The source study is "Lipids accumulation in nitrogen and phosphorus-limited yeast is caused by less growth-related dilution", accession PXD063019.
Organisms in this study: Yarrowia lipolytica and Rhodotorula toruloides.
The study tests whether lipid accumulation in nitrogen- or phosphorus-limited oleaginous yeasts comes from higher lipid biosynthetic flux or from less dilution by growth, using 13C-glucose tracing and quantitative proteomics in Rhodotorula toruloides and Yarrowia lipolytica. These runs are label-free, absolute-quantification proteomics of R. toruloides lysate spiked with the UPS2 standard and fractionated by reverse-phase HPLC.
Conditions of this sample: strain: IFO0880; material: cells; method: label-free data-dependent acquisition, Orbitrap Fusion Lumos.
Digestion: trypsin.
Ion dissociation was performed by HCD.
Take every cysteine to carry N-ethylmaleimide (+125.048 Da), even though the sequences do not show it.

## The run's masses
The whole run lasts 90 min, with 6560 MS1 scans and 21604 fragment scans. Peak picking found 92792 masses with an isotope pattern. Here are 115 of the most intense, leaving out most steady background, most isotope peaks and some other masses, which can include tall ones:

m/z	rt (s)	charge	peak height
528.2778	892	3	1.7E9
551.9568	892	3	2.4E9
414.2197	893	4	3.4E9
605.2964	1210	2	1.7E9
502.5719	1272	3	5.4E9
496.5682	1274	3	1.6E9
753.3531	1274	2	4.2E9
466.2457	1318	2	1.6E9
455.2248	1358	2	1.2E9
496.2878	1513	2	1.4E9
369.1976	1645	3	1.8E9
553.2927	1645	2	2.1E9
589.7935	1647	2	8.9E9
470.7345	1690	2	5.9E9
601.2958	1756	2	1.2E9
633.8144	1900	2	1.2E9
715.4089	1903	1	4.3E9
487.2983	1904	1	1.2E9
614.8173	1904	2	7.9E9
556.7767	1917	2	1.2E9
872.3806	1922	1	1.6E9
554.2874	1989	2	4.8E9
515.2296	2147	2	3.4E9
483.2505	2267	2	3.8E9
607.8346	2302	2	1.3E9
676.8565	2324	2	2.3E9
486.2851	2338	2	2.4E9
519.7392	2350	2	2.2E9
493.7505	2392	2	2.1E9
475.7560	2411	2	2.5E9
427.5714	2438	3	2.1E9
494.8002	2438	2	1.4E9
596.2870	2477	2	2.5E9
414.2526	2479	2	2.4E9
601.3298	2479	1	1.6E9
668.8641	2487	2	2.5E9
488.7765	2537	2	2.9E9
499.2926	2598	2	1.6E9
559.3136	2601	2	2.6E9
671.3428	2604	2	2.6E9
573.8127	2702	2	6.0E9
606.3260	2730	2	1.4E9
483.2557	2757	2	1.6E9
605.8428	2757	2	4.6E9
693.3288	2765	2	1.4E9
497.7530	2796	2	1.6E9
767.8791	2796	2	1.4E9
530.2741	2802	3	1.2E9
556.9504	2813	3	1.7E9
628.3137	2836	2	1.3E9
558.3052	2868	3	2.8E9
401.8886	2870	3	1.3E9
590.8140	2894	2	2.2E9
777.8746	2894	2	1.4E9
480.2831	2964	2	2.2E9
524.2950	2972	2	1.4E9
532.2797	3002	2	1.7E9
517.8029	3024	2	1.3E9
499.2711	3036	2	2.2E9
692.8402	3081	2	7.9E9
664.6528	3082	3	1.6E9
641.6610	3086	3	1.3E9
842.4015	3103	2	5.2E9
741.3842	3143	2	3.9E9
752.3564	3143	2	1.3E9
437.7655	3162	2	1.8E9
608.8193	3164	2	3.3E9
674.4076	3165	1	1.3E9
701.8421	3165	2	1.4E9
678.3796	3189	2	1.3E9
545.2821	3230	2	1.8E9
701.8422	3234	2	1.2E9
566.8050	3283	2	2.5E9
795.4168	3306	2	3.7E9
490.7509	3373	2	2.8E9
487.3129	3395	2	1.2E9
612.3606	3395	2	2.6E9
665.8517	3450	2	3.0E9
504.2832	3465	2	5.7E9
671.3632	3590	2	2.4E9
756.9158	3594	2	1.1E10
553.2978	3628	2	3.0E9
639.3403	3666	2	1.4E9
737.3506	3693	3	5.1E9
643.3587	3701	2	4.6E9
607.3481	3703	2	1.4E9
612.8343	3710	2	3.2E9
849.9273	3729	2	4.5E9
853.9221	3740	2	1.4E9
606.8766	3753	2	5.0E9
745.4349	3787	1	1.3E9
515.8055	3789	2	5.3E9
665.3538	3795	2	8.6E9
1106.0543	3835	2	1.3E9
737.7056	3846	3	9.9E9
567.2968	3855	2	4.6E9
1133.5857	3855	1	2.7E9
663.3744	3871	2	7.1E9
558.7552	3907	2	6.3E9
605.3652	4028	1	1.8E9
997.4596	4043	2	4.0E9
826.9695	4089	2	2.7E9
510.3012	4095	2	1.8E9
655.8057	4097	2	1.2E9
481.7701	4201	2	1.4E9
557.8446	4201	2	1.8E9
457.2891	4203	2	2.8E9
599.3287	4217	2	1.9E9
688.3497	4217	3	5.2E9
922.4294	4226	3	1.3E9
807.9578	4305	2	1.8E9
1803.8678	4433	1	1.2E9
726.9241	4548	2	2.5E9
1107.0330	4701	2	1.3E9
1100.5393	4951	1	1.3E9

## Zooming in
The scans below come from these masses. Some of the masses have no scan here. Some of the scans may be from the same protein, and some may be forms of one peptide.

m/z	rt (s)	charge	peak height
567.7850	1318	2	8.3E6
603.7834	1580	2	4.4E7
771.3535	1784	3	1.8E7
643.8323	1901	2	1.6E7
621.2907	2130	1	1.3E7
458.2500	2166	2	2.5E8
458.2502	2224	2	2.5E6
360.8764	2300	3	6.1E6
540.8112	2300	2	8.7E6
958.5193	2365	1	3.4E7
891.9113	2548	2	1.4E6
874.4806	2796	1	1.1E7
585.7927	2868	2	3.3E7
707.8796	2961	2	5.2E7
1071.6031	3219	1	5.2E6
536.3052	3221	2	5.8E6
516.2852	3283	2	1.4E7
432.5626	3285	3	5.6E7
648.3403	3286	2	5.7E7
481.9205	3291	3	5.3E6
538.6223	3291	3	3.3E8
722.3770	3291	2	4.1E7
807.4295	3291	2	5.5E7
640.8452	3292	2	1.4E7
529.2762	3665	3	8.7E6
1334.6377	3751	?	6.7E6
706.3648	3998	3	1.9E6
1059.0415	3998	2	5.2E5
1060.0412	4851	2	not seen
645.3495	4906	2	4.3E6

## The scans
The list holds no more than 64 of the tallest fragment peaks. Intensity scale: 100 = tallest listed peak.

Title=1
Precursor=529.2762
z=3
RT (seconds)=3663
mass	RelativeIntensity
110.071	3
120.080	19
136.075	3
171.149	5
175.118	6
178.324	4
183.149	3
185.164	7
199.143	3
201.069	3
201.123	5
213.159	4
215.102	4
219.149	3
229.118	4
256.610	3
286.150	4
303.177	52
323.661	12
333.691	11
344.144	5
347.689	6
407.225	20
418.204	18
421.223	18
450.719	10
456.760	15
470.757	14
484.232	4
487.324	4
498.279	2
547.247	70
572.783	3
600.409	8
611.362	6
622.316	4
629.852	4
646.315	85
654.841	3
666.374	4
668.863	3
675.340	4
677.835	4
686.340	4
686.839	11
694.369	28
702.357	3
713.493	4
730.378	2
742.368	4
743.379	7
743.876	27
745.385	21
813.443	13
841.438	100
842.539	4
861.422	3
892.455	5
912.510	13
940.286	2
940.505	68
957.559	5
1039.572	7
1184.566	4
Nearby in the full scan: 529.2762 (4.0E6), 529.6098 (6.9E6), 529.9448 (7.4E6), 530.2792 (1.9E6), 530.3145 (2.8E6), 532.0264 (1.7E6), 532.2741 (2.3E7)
Top hit: VCRPLFVVEDQR (prob. 0.99)
Peak labels: 120.08 F immonium, 171.15 VV-CO internal, 175.12 y1, 199.14 VV internal, 201.12 VE-CO internal, 229.12 VE internal, 286.15 y2-NH3, 303.18 y2, 323.66 y5++, 344.14 VED internal, 347.69 b5++, 418.20 y3, 421.22 b6++, 470.76 b7++, 484.23 b3, 547.25 y4, 629.85 y10++, 646.32 y5, 666.37 a5, 694.37 b5, 743.88 y11++, 745.39 y6, 813.44 a6, 841.44 b6, 892.46 y7, 912.51 a7, 940.51 b7, 1039.57 b8

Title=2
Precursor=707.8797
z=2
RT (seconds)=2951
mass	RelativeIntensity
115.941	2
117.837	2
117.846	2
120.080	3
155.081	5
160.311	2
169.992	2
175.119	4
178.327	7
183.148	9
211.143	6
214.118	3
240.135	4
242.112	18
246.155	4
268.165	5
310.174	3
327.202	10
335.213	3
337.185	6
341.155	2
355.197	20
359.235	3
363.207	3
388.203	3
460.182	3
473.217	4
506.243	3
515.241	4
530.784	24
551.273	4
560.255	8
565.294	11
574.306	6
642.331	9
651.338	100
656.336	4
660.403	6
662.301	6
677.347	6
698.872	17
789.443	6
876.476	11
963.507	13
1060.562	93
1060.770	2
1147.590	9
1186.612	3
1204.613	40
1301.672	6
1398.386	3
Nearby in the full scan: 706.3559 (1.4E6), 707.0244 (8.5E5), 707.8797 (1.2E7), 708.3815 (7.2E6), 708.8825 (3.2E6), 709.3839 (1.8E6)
Top hit: LPGSPSSESTLLAR (prob. 0.99)
Peak labels: 155.08 PG internal, 175.12 y1, 183.15 a2, 211.14 b2, 242.11 PGS internal, 246.16 y2, 268.17 b3, 327.20 a4, 337.19 b4-H2O, 355.20 b4, 359.24 y3, 530.78 y10++, 565.29 y11-H2O++, 574.31 y11++, 642.33 y13-H2O++, 651.34 y13++, 660.40 y6, 698.87 prec-H2O++, 789.44 y7, 876.48 y8, 963.51 y9, 1060.56 y10, 1147.59 y11, 1186.61 y12-H2O, 1204.61 y12, 1301.67 y13

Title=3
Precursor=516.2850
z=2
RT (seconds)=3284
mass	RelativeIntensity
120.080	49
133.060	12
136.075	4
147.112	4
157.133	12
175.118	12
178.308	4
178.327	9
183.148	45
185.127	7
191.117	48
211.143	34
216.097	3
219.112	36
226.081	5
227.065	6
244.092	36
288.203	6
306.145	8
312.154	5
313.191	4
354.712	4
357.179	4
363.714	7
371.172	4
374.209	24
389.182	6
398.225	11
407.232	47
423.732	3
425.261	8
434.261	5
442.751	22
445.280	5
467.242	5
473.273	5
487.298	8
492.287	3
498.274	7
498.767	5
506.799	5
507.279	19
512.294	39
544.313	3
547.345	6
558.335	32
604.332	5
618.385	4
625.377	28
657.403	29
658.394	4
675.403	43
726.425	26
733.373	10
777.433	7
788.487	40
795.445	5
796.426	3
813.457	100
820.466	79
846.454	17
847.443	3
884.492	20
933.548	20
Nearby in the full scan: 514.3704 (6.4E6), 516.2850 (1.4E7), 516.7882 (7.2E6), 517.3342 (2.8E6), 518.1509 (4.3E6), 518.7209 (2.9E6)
Top hit: FASTLSHLR (prob. 0.99)
Peak labels: 120.08 F immonium, 175.12 y1, 191.12 a2, 219.11 b2, 288.20 y2, 306.15 b3, 313.19 y5++, 354.71 y6-H2O++, 363.71 y6++, 389.18 b4-H2O, 398.23 y7-H2O++, 407.23 y7++, 425.26 y3, 442.75 y8++, 507.28 prec-H2O++, 512.29 y4, 625.38 y5, 726.43 y6, 795.45 y7-H2O, 796.43 y7-NH3, 813.46 y7, 884.49 y8

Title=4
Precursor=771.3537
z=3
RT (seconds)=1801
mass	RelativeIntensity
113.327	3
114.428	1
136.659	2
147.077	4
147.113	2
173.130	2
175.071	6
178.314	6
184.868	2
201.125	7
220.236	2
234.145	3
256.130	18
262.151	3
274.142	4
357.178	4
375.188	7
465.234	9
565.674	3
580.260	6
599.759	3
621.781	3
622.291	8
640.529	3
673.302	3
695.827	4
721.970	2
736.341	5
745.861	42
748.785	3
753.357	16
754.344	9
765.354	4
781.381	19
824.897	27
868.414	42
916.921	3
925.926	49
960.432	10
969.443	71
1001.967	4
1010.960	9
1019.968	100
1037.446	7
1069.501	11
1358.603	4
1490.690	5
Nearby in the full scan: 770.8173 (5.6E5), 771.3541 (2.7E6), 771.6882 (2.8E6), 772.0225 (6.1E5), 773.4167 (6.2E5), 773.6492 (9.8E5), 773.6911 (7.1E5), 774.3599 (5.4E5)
Top hit: SSVTSDSSAPSLRPSSADDSGSSK (prob. 0.99)
Peak labels: 147.08 a2, 147.11 y1, 173.13 VT-CO internal, 175.07 b2, 201.13 VT internal, 234.15 y2, 256.13 b3-H2O, 274.14 b3, 357.18 b4-H2O, 375.19 b4, 465.23 y5, 580.26 y6, 745.86 y15++, 765.35 prec-H2O+++, 781.38 y16++, 824.90 y17++, 868.41 y18++, 916.92 y19-H2O++, 925.93 y19++, 960.43 y20-H2O++, 969.44 y20++, 1010.96 y21-H2O++, 1019.97 y21++, 1037.45 y11, 1069.50 y22++

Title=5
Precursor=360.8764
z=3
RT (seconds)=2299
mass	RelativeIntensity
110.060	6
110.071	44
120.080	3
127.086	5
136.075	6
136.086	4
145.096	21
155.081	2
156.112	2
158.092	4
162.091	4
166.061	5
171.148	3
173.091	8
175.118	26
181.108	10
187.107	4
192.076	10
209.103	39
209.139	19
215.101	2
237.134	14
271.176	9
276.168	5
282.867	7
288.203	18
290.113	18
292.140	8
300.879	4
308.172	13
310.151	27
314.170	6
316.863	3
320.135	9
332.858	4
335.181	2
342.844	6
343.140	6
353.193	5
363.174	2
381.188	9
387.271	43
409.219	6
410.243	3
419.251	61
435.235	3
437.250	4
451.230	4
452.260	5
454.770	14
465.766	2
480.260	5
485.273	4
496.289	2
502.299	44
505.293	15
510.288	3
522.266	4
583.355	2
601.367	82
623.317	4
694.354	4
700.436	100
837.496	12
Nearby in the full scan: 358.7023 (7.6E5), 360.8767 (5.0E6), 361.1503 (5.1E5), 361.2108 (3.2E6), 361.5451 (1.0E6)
Top hit: ATAHVVDVLR (prob. 0.99)
Peak labels: 110.07 H immonium, 145.10 a2, 155.08 b2-H2O, 158.09 y1-NH3, 173.09 b2, 175.12 y1, 181.11 AH-CO internal, 187.11 VD-CO internal, 209.10 AH internal, 209.14 HV-CO internal, 215.10 VD internal, 237.13 HV internal, 271.18 y2-NH3, 288.20 y2, 292.14 TAH-H2O internal, 308.17 AHV internal, 310.15 TAH internal, 314.17 VVD internal, 353.19 a4, 363.17 b4-H2O, 381.19 b4, 387.27 y3, 409.22 TAHV internal, 410.24 y7-H2O++, 419.25 y7++, 451.23 HVVD internal, 452.26 a5, 454.77 y8++, 480.26 b5, 485.27 y4-NH3, 496.29 y9-H2O++, 502.30 y4, 505.29 y9++, 583.36 y5-H2O, 601.37 y5, 694.35 b7, 700.44 y6, 837.50 y7

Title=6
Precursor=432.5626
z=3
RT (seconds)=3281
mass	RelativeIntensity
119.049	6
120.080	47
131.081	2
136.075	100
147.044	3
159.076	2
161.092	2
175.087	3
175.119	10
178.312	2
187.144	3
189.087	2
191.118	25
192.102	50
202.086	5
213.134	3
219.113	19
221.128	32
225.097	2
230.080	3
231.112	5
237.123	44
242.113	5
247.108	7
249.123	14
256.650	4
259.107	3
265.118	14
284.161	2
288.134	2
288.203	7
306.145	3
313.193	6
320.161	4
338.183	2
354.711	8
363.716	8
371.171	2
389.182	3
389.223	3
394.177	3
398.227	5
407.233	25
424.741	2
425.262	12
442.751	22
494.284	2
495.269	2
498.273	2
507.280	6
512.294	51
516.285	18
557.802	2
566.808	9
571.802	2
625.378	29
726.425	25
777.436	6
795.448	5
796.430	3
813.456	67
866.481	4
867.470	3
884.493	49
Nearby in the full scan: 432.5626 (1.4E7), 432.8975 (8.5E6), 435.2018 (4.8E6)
Compared with scan 3, the neutral mass is about 264.11 Da heavier. The two peak together, so the shorter may have broken off the longer in the ion source. The peaks in common include scan 3's y5, y5++, y6, y6++, y7, y7++, y8 and y8++.
Top hit: YTFASTLSHLR (prob. 0.99)
Peak labels: 120.08 F immonium, 131.08 AS-CO internal, 136.08 Y immonium, 159.08 AS internal, 161.09 ST-CO internal, 175.12 y1, 189.09 ST internal, 191.12 FA-CO internal, 213.13 y3++, 219.11 FA internal, 221.13 TF-CO internal, 225.10 SH internal, 231.11 TF-H2O internal, 237.12 a2, 247.11 b2-H2O, 249.12 TF internal, 256.65 y4++, 265.12 b2, 288.13 FAS-H2O internal, 288.20 y2, 306.15 FAS internal, 313.19 y5++, 320.16 TFA internal, 338.18 LSH internal, 354.71 y6-H2O++, 363.72 y6++, 394.18 b3-H2O, 398.23 y7-H2O++, 407.23 y7++, 425.26 y3, 442.75 y8++, 494.28 y4-H2O, 495.27 y4-NH3, 507.28 y9-H2O++, 512.29 y4, 516.29 y9++, 557.80 y10-H2O++, 566.81 y10++, 625.38 y5, 726.43 y6, 795.45 y7-H2O, 796.43 y7-NH3, 813.46 y7, 866.48 y8-H2O, 867.47 y8-NH3, 884.49 y8

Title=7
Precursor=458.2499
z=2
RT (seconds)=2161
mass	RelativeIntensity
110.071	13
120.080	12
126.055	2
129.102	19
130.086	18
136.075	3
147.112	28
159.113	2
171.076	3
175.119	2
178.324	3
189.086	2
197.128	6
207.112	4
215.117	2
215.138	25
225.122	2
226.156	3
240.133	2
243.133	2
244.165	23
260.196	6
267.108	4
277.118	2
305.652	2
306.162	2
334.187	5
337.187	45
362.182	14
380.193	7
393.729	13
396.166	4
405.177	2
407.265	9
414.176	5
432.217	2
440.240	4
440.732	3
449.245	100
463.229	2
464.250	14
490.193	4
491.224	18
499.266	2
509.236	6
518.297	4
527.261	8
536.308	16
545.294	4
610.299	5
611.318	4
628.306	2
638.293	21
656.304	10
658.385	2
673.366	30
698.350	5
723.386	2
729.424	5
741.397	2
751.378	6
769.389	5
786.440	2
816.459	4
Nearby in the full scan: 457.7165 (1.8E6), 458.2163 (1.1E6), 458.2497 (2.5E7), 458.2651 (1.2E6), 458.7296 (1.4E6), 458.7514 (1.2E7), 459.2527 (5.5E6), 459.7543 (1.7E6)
Top hit: ELHEFLK (prob. 0.99)
Peak labels: 110.07 H immonium, 120.08 F immonium, 129.10 y1-H2O, 130.09 y1-NH3, 147.11 y1, 215.14 a2, 225.12 b2-H2O, 243.13 b2, 260.20 y2, 267.11 HE internal, 277.12 EF internal, 337.19 y5++, 362.18 b3-H2O, 380.19 b3, 393.73 y6++, 396.17 HEF-H2O internal, 407.27 y3, 414.18 HEF internal, 449.25 prec-H2O++, 491.22 b4-H2O, 509.24 b4, 518.30 y4-H2O, 527.26 LHEF internal, 536.31 y4, 628.31 a5, 638.29 b5-H2O, 656.30 b5, 673.37 y5, 741.40 a6, 751.38 b6-H2O, 769.39 b6

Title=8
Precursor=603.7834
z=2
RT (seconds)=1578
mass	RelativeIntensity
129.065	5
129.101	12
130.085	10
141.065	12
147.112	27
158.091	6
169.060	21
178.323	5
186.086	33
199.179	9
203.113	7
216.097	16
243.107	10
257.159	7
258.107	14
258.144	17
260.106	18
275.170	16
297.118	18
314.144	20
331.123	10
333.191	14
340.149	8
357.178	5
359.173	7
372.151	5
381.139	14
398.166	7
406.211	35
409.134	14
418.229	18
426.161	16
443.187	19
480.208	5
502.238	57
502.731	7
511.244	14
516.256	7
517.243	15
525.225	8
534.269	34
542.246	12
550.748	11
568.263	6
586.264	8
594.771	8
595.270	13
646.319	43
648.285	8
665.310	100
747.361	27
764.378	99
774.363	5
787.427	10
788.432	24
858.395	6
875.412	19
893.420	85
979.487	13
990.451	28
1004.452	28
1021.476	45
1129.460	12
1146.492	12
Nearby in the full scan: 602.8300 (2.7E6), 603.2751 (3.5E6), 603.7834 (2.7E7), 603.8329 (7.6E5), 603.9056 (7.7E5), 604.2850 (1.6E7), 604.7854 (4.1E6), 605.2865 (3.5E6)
Top hit: ANQEVMQMQK (prob. 0.99)
Peak labels: 129.10 y1-H2O, 130.09 y1-NH3, 147.11 y1, 158.09 a2, 169.06 b2-NH3, 186.09 b2, 243.11 NQ internal, 257.16 y2-H2O, 258.11 QE internal, 258.14 y2-NH3, 260.11 MQ internal, 275.17 y2, 297.12 b3-NH3, 314.14 b3, 357.18 QEV internal, 359.17 VMQ internal, 372.15 NQE internal, 406.21 y3, 426.16 b4-NH3, 443.19 b4, 502.24 y8-H2O++, 502.73 y8-NH3++, 511.24 y8++, 516.26 y4-H2O, 517.24 y4-NH3, 525.23 b5-NH3, 534.27 y4, 568.26 y9++, 595.27 prec-NH3++, 648.29 y5-NH3, 665.31 y5, 764.38 y6, 875.41 y7-H2O, 893.42 y7, 1004.45 y8-NH3, 1021.48 y8
Likely co-fragmented peptide: TNDQTPSEWK [z=2] - 216.10 b2, 331.12 b3, 333.19 y2, 646.32 y5, 747.36 y6, 990.45 y8

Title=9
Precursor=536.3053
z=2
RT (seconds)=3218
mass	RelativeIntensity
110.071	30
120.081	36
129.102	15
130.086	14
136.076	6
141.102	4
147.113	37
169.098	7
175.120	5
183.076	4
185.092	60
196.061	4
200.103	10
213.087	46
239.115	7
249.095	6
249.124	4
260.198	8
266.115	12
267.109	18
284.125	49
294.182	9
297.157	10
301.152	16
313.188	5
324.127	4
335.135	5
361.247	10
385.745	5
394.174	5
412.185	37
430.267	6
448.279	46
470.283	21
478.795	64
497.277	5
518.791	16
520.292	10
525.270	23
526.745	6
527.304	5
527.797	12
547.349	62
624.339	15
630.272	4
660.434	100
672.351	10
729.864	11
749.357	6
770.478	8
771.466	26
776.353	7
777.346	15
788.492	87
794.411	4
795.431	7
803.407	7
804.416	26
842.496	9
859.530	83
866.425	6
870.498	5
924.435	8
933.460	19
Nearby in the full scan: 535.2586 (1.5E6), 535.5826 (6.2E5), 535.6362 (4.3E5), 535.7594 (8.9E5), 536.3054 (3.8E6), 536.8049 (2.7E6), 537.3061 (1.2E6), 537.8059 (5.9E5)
Top hit: DPAQLVSTIK (prob. 0.99)
Peak labels: 129.10 y1-H2O, 130.09 y1-NH3, 141.10 PA-CO internal, 147.11 y1, 169.10 PA internal, 185.09 a2, 200.10 AQ internal, 213.09 b2, 260.20 y2, 266.12 b3-H2O, 284.13 b3, 297.16 PAQ internal, 313.19 AQL internal, 361.25 y3, 385.75 y7-H2O++, 394.17 b4-H2O, 412.19 b4, 430.27 y8++, 448.28 y4, 470.28 y9-NH3++, 478.80 y9++, 497.28 a5, 525.27 b5, 527.30 prec-H2O++, 527.80 prec-NH3++, 547.35 y5, 624.34 b6, 660.43 y6, 770.48 y7-H2O, 771.47 y7-NH3, 788.49 y7, 794.41 b8-H2O, 842.50 y8-NH3, 859.53 y8

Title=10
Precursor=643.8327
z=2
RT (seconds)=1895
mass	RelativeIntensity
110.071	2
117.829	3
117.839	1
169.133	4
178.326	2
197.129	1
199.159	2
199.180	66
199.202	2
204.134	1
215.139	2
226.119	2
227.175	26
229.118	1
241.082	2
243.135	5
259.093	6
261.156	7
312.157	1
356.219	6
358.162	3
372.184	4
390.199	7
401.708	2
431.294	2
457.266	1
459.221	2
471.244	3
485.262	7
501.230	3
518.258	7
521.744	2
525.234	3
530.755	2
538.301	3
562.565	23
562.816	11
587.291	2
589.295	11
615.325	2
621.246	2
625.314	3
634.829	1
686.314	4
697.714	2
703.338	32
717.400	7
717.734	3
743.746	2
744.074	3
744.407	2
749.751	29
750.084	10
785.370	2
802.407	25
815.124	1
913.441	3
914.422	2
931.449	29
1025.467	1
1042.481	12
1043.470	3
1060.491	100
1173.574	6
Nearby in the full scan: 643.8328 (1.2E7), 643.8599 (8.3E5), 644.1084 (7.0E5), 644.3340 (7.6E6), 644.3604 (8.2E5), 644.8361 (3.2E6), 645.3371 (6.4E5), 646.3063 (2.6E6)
Top hit: LIEEVNAQEGGK (prob. 0.99)
Peak labels: 199.18 a2, 204.13 y2, 215.14 IE-CO internal, 227.18 b2, 229.12 EV internal, 241.08 EE-H2O internal, 243.14 IE internal, 259.09 EE internal, 261.16 y3, 356.22 b3, 358.16 EEV internal, 390.20 y4, 401.71 y8++, 457.27 a4, 471.24 IEEV internal, 485.26 b4, 501.23 y5-NH3, 518.26 y5, 521.74 y10-H2O++, 530.76 y10++, 587.29 y11++, 589.30 y6, 634.83 prec-H2O++, 686.31 y7-NH3, 703.34 y7, 802.41 y8, 913.44 y9-H2O, 914.42 y9-NH3, 931.45 y9, 1042.48 y10-H2O, 1043.47 y10-NH3, 1060.49 y10, 1173.57 y11

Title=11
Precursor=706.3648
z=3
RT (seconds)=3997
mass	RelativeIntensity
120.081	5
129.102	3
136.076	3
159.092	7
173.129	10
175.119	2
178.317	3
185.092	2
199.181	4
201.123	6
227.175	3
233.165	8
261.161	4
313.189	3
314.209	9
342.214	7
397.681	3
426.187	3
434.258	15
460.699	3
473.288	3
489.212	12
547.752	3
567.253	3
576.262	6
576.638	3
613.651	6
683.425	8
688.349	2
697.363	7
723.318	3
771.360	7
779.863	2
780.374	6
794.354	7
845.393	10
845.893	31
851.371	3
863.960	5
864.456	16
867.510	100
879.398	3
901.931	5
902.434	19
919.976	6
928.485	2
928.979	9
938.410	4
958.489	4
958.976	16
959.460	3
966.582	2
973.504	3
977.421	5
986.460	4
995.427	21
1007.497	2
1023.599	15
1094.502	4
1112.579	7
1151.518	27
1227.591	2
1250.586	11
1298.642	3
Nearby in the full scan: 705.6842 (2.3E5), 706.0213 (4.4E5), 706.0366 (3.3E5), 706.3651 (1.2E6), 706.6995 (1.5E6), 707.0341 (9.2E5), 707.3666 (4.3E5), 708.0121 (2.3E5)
Top hit: HSTYSFAGSGVGVPSPLGAGIR (prob. 0.99)
Peak labels: 120.08 F immonium, 136.08 Y immonium, 175.12 y1, 185.09 PS internal, 313.19 GVGV internal, 342.21 y7++, 397.68 b7++, 426.19 b8++, 434.26 y9++, 460.70 b9-H2O++, 473.29 y5, 489.21 b4, 547.75 b11++, 567.25 b12-H2O++, 576.26 b12++, 683.43 y7, 723.32 b6, 794.35 b7, 851.37 b8, 867.51 y9, 938.41 b9, 966.58 y10, 977.42 b10-H2O, 995.43 b10, 1023.60 y11, 1094.50 b11, 1151.52 b12, 1250.59 b13

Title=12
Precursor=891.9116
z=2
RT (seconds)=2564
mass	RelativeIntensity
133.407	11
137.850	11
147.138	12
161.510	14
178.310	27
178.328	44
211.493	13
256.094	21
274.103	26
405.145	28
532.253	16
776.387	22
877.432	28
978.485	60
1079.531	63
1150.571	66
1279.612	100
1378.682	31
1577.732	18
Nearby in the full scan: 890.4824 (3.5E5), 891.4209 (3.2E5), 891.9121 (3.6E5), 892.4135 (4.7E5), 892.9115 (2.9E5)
Top hit: DTGMVEATTTGDASATVR (prob. 0.90)
Peak labels: 256.09 b3-H2O, 274.10 b3, 405.15 b4, 776.39 y8, 877.43 y9, 978.49 y10, 1079.53 y11, 1150.57 y12, 1279.61 y13, 1378.68 y14

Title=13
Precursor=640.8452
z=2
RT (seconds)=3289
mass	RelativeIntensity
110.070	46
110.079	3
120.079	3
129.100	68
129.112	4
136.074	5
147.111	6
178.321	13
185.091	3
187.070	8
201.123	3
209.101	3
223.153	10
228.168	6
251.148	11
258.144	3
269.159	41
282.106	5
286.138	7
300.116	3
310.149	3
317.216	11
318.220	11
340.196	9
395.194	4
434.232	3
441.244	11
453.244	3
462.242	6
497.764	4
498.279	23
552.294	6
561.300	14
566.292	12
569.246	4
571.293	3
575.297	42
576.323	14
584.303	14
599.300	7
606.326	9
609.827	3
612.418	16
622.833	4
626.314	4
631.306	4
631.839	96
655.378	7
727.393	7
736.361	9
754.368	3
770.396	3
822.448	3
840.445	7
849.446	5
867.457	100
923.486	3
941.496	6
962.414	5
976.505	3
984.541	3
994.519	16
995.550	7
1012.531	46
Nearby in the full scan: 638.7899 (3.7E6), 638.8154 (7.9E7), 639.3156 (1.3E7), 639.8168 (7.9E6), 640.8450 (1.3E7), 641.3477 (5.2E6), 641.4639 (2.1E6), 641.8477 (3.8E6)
Top hit: EGVKPDTITAHI (prob. 0.99)
Peak labels: 110.07 H immonium, 187.07 b2, 209.10 AH internal, 228.17 VK internal, 251.15 y2-H2O, 258.14 a3, 269.16 y2, 286.14 b3, 310.15 TAH internal, 340.20 y3, 434.23 y8++, 441.24 y4, 462.24 b9-H2O++, 497.76 b10-H2O++, 498.28 y9++, 566.29 b11-H2O++, 575.30 b11++, 576.32 y11++, 599.30 PDTITA internal, 626.31 b6, 631.84 prec-H2O++, 655.38 y6, 770.40 y7, 840.45 b8, 849.45 y8-H2O, 867.46 y8, 923.49 b9-H2O, 941.50 b9, 984.54 a10, 994.52 b10-H2O, 995.55 y9, 1012.53 b10

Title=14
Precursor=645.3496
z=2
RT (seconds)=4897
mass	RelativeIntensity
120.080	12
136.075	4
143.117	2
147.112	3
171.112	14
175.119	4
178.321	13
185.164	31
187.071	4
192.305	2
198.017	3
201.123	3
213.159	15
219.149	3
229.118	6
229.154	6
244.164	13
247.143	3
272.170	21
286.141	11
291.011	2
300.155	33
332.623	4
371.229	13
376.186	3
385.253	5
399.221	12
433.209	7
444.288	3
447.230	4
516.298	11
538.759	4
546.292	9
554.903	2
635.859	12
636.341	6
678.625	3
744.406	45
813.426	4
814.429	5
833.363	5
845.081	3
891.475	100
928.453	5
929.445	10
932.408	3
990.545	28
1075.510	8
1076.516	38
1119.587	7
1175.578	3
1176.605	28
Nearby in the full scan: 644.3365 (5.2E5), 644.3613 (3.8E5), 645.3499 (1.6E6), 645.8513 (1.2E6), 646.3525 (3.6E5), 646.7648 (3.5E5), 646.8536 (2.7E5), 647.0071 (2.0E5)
Top hit: IGEVFVEMIPR (prob. 0.99)
Peak labels: 120.08 F immonium, 143.12 a2, 171.11 b2, 175.12 y1, 187.07 GE internal, 201.12 EV-CO internal, 219.15 VF-CO internal, 229.12 EV internal, 247.14 VF internal, 272.17 y2, 286.14 GEV internal, 300.16 b3, 371.23 a4, 376.19 EVF internal, 385.25 y3, 399.22 b4, 433.21 GEVF internal, 516.30 y4, 546.29 b5, 636.34 prec-H2O++, 744.41 y6, 891.48 y7, 990.55 y8, 1119.59 y9, 1176.61 y10

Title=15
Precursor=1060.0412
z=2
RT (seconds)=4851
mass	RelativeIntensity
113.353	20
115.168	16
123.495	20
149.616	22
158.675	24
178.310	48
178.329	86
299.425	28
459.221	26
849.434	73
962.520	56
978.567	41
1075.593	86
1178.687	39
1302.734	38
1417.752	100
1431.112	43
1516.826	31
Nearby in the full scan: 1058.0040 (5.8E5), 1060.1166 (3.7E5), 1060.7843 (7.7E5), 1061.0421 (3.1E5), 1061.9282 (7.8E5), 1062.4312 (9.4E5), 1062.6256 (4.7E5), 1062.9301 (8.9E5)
Top hit: STEN(deam)GLVDQVLLTTNSEGLK (prob. 0.90)
Peak labels: 849.43 y8, 962.52 y9, 1075.59 y10, 1302.73 y12, 1417.75 y13, 1516.83 y14

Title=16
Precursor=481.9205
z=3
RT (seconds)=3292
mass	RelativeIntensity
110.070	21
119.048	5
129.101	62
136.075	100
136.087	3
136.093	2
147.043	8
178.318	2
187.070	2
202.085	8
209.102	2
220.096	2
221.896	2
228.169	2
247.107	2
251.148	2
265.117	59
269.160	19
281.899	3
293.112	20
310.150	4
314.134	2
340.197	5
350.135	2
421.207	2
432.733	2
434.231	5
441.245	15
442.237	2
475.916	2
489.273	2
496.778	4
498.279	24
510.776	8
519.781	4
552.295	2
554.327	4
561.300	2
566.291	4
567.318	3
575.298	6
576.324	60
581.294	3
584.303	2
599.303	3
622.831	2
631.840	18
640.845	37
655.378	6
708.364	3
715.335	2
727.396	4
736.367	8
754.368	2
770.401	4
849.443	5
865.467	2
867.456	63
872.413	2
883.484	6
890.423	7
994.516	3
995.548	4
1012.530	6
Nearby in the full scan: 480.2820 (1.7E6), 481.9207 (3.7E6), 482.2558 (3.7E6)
Relative to scan 13, this peptide measures about 163.06 Da heavier. The two peak together, so the shorter may have broken off the longer in the ion source. Recurring here: scan 13's y4, y6, y7, y8, y8++, y9, y9++ and y11++. Shifted by that mass: scan 13's b2 to 350.14 (b3 here).
Top hit: YEGVKPDTITAHI (prob. 0.99)
Peak labels: 110.07 H immonium, 136.08 Y immonium, 187.07 EG internal, 209.10 AH internal, 228.17 VK internal, 251.15 y2-H2O, 265.12 a2, 269.16 y2, 293.11 b2, 310.15 TAH internal, 314.13 PDT internal, 340.20 y3, 350.14 b3, 434.23 y8++, 441.25 y4, 475.92 prec-H2O+++, 489.27 y9-H2O++, 498.28 y9++, 554.33 y5, 567.32 y11-H2O++, 576.32 y11++, 599.30 PDTITA internal, 631.84 y12-H2O++, 640.85 y12++, 655.38 y6, 770.40 y7, 849.44 y8-H2O, 867.46 y8, 872.41 b8-H2O, 890.42 b8, 995.55 y9

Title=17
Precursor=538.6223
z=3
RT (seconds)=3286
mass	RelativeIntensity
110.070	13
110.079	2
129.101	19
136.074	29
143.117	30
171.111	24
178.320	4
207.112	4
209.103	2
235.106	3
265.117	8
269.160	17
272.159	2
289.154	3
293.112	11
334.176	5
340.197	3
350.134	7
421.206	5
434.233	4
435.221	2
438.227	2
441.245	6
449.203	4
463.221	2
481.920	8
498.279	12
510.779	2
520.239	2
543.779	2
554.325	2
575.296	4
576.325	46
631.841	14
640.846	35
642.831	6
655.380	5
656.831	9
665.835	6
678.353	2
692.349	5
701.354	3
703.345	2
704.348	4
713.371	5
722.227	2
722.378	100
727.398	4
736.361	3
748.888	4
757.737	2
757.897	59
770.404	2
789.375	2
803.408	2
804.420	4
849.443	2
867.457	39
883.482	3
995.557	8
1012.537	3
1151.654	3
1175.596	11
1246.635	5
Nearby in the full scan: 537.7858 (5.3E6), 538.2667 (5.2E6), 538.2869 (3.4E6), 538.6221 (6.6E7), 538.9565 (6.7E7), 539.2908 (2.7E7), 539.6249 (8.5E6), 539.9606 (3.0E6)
Against scan 16, this peptide measures about 170.11 Da heavier. The two peak together, so the shorter may have broken off the longer in the ion source. Shared peaks include scan 16's y6, y7, y8, y8++, y9, y9++, y11++ and y12++. Moved by the same mass: that scan's b2 to 463.22 (b4 here), b3 to 520.24 (b5 here).
Top hit: VAYEGVKPDTITAHI (prob. 0.99)
Peak labels: 110.07 H immonium, 136.07 Y immonium, 143.12 a2, 171.11 b2, 207.11 AY-CO internal, 209.10 AH internal, 235.11 AY internal, 265.12 YE-CO internal, 269.16 y2, 293.11 YE internal, 334.18 b3, 340.20 y3, 350.13 YEG internal, 434.23 y8++, 435.22 a4, 441.25 y4, 449.20 YEGV internal, 463.22 b4, 481.92 y13+++, 498.28 y9++, 520.24 b5, 554.33 y5, 576.33 y11++, 631.84 y12-H2O++, 640.85 y12++, 655.38 y6, 713.37 y13-H2O++, 722.38 y13++, 748.89 y14-H2O++, 757.90 y14++, 770.40 y7, 849.44 y8-H2O, 867.46 y8, 995.56 y9, 1151.65 y11

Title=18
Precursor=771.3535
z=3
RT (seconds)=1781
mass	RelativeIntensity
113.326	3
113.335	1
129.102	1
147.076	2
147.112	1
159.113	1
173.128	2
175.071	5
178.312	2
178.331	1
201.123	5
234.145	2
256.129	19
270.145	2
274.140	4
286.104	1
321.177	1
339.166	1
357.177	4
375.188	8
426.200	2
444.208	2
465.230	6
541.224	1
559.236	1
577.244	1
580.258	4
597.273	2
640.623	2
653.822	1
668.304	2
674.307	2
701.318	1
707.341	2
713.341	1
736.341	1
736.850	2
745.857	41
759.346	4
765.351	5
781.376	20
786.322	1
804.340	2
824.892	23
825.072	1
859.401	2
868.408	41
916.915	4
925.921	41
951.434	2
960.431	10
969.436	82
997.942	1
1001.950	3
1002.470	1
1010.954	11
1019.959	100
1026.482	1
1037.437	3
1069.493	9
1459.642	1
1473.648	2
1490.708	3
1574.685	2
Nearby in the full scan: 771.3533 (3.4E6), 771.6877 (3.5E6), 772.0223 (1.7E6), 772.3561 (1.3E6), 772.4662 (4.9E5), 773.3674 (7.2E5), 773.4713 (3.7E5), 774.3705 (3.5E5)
Same precursor as scan 4 and at about the same time. Recurring here: that scan's y15++, y16++, y17++, y18++, y19++, y20++, y21++ and y22++.
Top hit: SSVTSDSSAPSLRPSSADDSGSSK (prob. 0.99)
Peak labels: 129.10 y1-H2O, 147.08 a2, 147.11 y1, 173.13 VT-CO internal, 175.07 b2, 201.12 VT internal, 234.15 y2, 256.13 b3-H2O, 274.14 b3, 321.18 y3, 357.18 b4-H2O, 375.19 b4, 444.21 b5-H2O, 465.23 y5, 559.24 b6-H2O, 577.24 b6, 580.26 y6, 597.27 y12++, 736.85 y15-H2O++, 745.86 y15++, 765.35 prec-H2O+++, 781.38 y16++, 804.34 b9-H2O, 824.89 y17++, 859.40 y18-H2O++, 868.41 y18++, 916.92 y19-H2O++, 925.92 y19++, 960.43 y20-H2O++, 969.44 y20++, 1010.95 y21-H2O++, 1019.96 y21++, 1037.44 y11, 1069.49 y22++, 1490.71 y15

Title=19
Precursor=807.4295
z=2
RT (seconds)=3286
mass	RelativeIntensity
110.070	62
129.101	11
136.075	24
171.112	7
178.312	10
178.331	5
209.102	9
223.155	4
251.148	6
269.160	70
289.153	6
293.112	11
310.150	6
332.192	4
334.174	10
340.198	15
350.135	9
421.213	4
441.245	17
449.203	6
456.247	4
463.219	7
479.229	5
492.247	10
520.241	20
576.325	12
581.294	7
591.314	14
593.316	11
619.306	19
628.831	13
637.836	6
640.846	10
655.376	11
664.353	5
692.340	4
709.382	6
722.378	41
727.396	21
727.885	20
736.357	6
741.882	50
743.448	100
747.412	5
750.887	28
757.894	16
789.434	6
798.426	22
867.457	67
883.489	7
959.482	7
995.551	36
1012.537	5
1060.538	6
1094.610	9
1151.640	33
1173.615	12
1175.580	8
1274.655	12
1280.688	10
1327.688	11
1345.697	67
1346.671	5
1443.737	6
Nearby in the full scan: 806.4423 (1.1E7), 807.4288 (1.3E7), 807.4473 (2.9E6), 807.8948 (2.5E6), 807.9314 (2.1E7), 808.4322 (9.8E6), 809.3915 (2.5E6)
The same neutral mass as scan 17, in a different charge state and at about the same time. Shared peaks include scan 17's y6, y8, y9, y11, y11++, y12++, y13++ and y14++.
Top hit: VAYEGVKPDTITAHI (prob. 0.99)
Peak labels: 110.07 H immonium, 136.08 Y immonium, 171.11 b2, 209.10 AH internal, 251.15 y2-H2O, 269.16 y2, 293.11 YE internal, 310.15 TAH internal, 334.17 b3, 340.20 y3, 350.14 YEG internal, 441.25 y4, 449.20 YEGV internal, 463.22 b4, 492.25 a5, 520.24 b5, 576.33 y11++, 591.31 a6, 619.31 b6, 628.83 b12-H2O++, 637.84 b12++, 640.85 y12++, 655.38 y6, 664.35 b13-H2O++, 722.38 y13++, 741.88 b14++, 757.89 y14++, 798.43 prec-H2O++, 867.46 y8, 959.48 b9, 995.55 y9, 1060.54 b10, 1094.61 y10, 1151.64 y11, 1173.62 b11, 1274.66 b12, 1280.69 y12, 1327.69 b13-H2O, 1345.70 b13, 1443.74 y13

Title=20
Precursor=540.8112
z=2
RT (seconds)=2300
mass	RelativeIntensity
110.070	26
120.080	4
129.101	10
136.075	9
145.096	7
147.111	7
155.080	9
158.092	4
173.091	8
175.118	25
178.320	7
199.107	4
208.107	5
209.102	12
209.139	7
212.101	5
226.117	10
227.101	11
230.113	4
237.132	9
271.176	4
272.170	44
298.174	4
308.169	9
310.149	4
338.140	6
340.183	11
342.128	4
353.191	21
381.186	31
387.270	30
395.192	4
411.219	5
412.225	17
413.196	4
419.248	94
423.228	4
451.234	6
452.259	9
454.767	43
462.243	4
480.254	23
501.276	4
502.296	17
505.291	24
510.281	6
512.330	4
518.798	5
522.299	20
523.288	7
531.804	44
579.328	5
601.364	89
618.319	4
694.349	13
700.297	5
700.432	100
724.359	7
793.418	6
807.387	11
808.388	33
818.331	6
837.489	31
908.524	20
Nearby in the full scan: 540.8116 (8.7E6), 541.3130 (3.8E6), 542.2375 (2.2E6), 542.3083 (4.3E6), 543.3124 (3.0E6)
The same neutral mass as scan 5, at another charge and at about the same time. The peaks in common include scan 5's y3, y4, y5, y6, y7, y7++, y8++ and y9++.
Top hit: ATAHVVDVLR (prob. 0.99)
Peak labels: 110.07 H immonium, 145.10 a2, 155.08 b2-H2O, 158.09 y1-NH3, 173.09 b2, 175.12 y1, 209.10 AH internal, 209.14 HV-CO internal, 226.12 b3-H2O, 237.13 HV internal, 271.18 y2-NH3, 308.17 AHV internal, 310.15 TAH internal, 353.19 a4, 381.19 b4, 387.27 y3, 419.25 y7++, 452.26 a5, 454.77 y8++, 462.24 b5-H2O, 480.25 b5, 502.30 y4, 505.29 y9++, 531.80 prec-H2O++, 601.36 y5, 694.35 b7, 700.43 y6, 793.42 b8, 837.49 y7, 908.52 y8

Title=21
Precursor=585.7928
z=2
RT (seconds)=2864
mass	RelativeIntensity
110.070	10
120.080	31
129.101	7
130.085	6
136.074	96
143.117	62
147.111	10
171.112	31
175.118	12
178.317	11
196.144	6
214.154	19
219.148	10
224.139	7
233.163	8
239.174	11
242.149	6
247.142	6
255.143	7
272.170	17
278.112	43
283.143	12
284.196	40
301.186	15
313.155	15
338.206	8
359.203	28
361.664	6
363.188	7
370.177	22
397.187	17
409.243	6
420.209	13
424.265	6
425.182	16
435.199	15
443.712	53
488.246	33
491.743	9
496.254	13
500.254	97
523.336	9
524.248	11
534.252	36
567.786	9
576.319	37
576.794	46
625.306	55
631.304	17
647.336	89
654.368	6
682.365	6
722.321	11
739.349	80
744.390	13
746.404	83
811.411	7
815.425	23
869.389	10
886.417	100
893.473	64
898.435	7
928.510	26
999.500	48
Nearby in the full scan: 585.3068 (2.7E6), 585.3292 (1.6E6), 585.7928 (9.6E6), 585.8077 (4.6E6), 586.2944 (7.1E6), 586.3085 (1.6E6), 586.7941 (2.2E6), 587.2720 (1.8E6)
Top hit: GGYFVINGSEK (prob. 0.99)
Peak labels: 120.08 F immonium, 129.10 y1-H2O, 130.09 y1-NH3, 136.07 Y immonium, 147.11 y1, 278.11 b3, 363.19 y3, 397.19 a4, 420.21 y4, 425.18 b4, 496.25 a5, 524.25 b5, 534.25 y5, 647.34 y6, 746.40 y7, 893.47 y8

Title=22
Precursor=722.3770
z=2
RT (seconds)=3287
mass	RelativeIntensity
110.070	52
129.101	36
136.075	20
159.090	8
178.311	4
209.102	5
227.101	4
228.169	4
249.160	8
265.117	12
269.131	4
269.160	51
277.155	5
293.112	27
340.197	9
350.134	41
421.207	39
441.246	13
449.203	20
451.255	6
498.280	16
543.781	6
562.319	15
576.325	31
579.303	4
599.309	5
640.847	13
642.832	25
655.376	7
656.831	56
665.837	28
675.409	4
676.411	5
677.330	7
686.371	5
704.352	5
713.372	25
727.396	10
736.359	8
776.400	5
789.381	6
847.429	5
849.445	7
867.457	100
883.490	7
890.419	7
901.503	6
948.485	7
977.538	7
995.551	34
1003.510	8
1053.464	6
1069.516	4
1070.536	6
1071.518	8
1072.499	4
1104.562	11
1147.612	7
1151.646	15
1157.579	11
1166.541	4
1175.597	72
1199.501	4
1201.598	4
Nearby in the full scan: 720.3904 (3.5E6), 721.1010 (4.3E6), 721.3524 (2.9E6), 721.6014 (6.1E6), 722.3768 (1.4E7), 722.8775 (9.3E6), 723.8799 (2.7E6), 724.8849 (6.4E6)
The same neutral mass as scan 16, in a different charge state and at about the same time. Recurring here: that scan's y3, y4, y6, y8, y9, y9++, y11++ and y12++.
Top hit: YEGVKPDTITAHI (prob. 0.99)
Peak labels: 110.07 H immonium, 136.08 Y immonium, 209.10 AH internal, 228.17 VK internal, 265.12 a2, 269.16 y2, 293.11 b2, 340.20 y3, 350.13 b3, 421.21 a4, 441.25 y4, 449.20 b4, 498.28 y9++, 543.78 b10-H2O++, 576.33 y11++, 579.30 b11-H2O++, 640.85 y12++, 655.38 y6, 656.83 b12++, 713.37 prec-H2O++, 789.38 b7, 849.45 y8-H2O, 867.46 y8, 890.42 b8, 977.54 y9-H2O, 995.55 y9, 1003.51 b9, 1104.56 b10, 1151.65 y11, 1157.58 b11-H2O, 1175.60 b11

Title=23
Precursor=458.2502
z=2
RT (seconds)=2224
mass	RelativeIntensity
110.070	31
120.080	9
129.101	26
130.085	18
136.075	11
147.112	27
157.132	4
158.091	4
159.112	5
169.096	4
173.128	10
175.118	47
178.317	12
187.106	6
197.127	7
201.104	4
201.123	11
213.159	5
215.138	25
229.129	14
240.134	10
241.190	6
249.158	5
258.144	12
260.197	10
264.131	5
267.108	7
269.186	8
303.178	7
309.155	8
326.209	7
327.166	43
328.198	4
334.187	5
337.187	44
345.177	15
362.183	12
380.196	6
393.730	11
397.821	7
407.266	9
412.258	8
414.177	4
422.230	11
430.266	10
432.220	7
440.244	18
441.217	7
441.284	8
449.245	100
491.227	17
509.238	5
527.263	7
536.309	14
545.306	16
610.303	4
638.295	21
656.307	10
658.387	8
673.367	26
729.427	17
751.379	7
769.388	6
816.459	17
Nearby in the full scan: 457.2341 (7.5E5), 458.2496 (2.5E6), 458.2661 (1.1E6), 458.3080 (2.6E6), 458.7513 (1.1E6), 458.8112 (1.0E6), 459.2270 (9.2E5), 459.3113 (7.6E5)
Same precursor as scan 7. Shared peaks include scan 7's b6, y1, y2, y3, y4, y5, y5++ and y6++.
Top hit: ELHEFLK (prob. 0.99)
Peak labels: 110.07 H immonium, 120.08 F immonium, 129.10 y1-H2O, 130.09 y1-NH3, 147.11 y1, 215.14 a2, 260.20 y2, 267.11 HE internal, 337.19 y5++, 362.18 b3-H2O, 380.20 b3, 393.73 y6++, 407.27 y3, 414.18 HEF internal, 449.25 prec-H2O++, 491.23 b4-H2O, 509.24 b4, 527.26 LHEF internal, 536.31 y4, 638.30 b5-H2O, 656.31 b5, 673.37 y5, 751.38 b6-H2O, 769.39 b6

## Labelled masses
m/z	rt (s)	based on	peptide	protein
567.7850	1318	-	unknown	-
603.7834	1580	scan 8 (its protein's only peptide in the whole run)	ANQEVMQMQK	t-SNARE coiled-coil homology domain-containing protein (A0A0K3CIQ7) (rests on one peptide)
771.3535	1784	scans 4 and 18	SSVTSDSSAPSLRPSSADDSGSSK	FGENESH: predicted gene_9.247 protein (A0A0K3CKQ9)
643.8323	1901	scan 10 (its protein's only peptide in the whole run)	LIEEVNAQEGGK	BY PROTMAP: gi|472586802|gb|EMS24321.1| BRCT domain protein Brc1 [Rhodosporidium toruloides NP11] gi|647398214|emb|CDR41900.1| RHTO0S06e07624g1_1 [Rhodosporidium toruloides] (A0A0K3CBA2) (rests on one peptide)
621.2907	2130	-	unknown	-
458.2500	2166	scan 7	ELHEFLK	Glycerol-3-phosphate dehydrogenase [NAD(+)] (A0A0K3CDD5)
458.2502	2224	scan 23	ELHEFLK	Glycerol-3-phosphate dehydrogenase [NAD(+)] (A0A0K3CDD5)
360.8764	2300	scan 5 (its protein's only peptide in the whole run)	ATAHVVDVLR	BY PROTMAP: gi|472588551|gb|EMS26023.1| Zn(2)-C6 transcription factor [Rhodosporidium toruloides NP11] gi|647396340|emb|CDR38431.1| RHTO0S03e09450g1_1 [Rhodosporidium toruloides] (A0A0K3CBV3) (rests on one peptide)
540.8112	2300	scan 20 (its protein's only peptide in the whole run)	ATAHVVDVLR	BY PROTMAP: gi|472588551|gb|EMS26023.1| Zn(2)-C6 transcription factor [Rhodosporidium toruloides NP11] gi|647396340|emb|CDR38431.1| RHTO0S03e09450g1_1 [Rhodosporidium toruloides] (A0A0K3CBV3) (rests on one peptide)
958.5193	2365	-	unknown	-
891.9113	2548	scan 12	DTGMVEATTTGDASATVR	DNA-directed RNA polymerase subunit beta (A0A0K3CF98)
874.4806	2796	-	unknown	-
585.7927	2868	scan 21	GGYFVINGSEK	DNA-directed RNA polymerase subunit beta (A0A0K3CF98)
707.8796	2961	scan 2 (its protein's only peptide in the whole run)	LPGSPSSESTLLAR	BY PROTMAP: gi|472581761|gb|EMS19476.1| anucleate primary sterigmata protein b [Rhodosporidium toruloides NP11] gi|647402497|emb|CDR48730.1| RHTO0S20e00122g1_1 [Rhodosporidium toruloides] (A0A0K3CQX1) (rests on one peptide)
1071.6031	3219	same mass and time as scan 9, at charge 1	DPAQLVSTIK	DNA-directed RNA polymerase subunit beta (A0A0K3CF98)
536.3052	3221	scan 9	DPAQLVSTIK	DNA-directed RNA polymerase subunit beta (A0A0K3CF98)
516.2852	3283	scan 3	FASTLSHLR	DNA-directed RNA polymerase subunit beta (A0A0K3CF98)
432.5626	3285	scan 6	YTFASTLSHLR	DNA-directed RNA polymerase subunit beta (A0A0K3CF98)
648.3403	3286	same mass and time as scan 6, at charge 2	YTFASTLSHLR	DNA-directed RNA polymerase subunit beta (A0A0K3CF98)
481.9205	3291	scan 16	YEGVKPDTITAHI	Glycerol-3-phosphate dehydrogenase [NAD(+)] (A0A0K3CDD5)
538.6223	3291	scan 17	VAYEGVKPDTITAHI	Glycerol-3-phosphate dehydrogenase [NAD(+)] (A0A0K3CDD5)
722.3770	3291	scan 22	YEGVKPDTITAHI	Glycerol-3-phosphate dehydrogenase [NAD(+)] (A0A0K3CDD5)
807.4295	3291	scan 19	VAYEGVKPDTITAHI	Glycerol-3-phosphate dehydrogenase [NAD(+)] (A0A0K3CDD5)
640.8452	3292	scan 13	EGVKPDTITAHI	Glycerol-3-phosphate dehydrogenase [NAD(+)] (A0A0K3CDD5)
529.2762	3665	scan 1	VCRPLFVVEDQR	DNA-directed RNA polymerase subunit beta (A0A0K3CF98)
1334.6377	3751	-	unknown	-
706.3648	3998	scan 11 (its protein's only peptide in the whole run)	HSTYSFAGSGVGVPSPLGAGIR	BY PROTMAP: gi|342320005|gb|EGU11949.1| Proteophosphoglycan 5 [Rhodotorula glutinis ATCC 204091] (A0A0K3CIU0) (rests on one peptide)
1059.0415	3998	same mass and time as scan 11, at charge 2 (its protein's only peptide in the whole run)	HSTYSFAGSGVGVPSPLGAGIR	BY PROTMAP: gi|342320005|gb|EGU11949.1| Proteophosphoglycan 5 [Rhodotorula glutinis ATCC 204091] (A0A0K3CIU0) (rests on one peptide)
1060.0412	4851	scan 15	STEN(deam)GLVDQVLLTTNSEGLK	DNA-directed RNA polymerase subunit beta (A0A0K3CF98)
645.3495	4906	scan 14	IGEVFVEMIPR	FGENESH: predicted gene_9.247 protein (A0A0K3CKQ9)

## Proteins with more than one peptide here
- Scans 1, 3, 6, 9, 12, 15 and 21: 7 peptides of DNA-directed RNA polymerase subunit beta (FGENESH: predicted gene_5.606, A0A0K3CF98). These scans cover residues 224-234, 511-521, 616-625, 657-668, 733-750 and 965-984 of its 1254 residues.
- Scans 4, 14 and 18: 2 peptides of FGENESH: predicted gene_9.247 protein (FGENESH: predicted gene_9.247, A0A0K3CKQ9). These scans cover residues 676-686 and 1140-1163 of its 1656 residues.
- Scans 7, 13, 16, 17, 19, 22 and 23: 4 peptides of Glycerol-3-phosphate dehydrogenase [NAD(+)] (FGENESH: predicted gene_2.221, A0A0K3CDD5). These scans cover residues 314-320 and 337-351 of its 351 residues.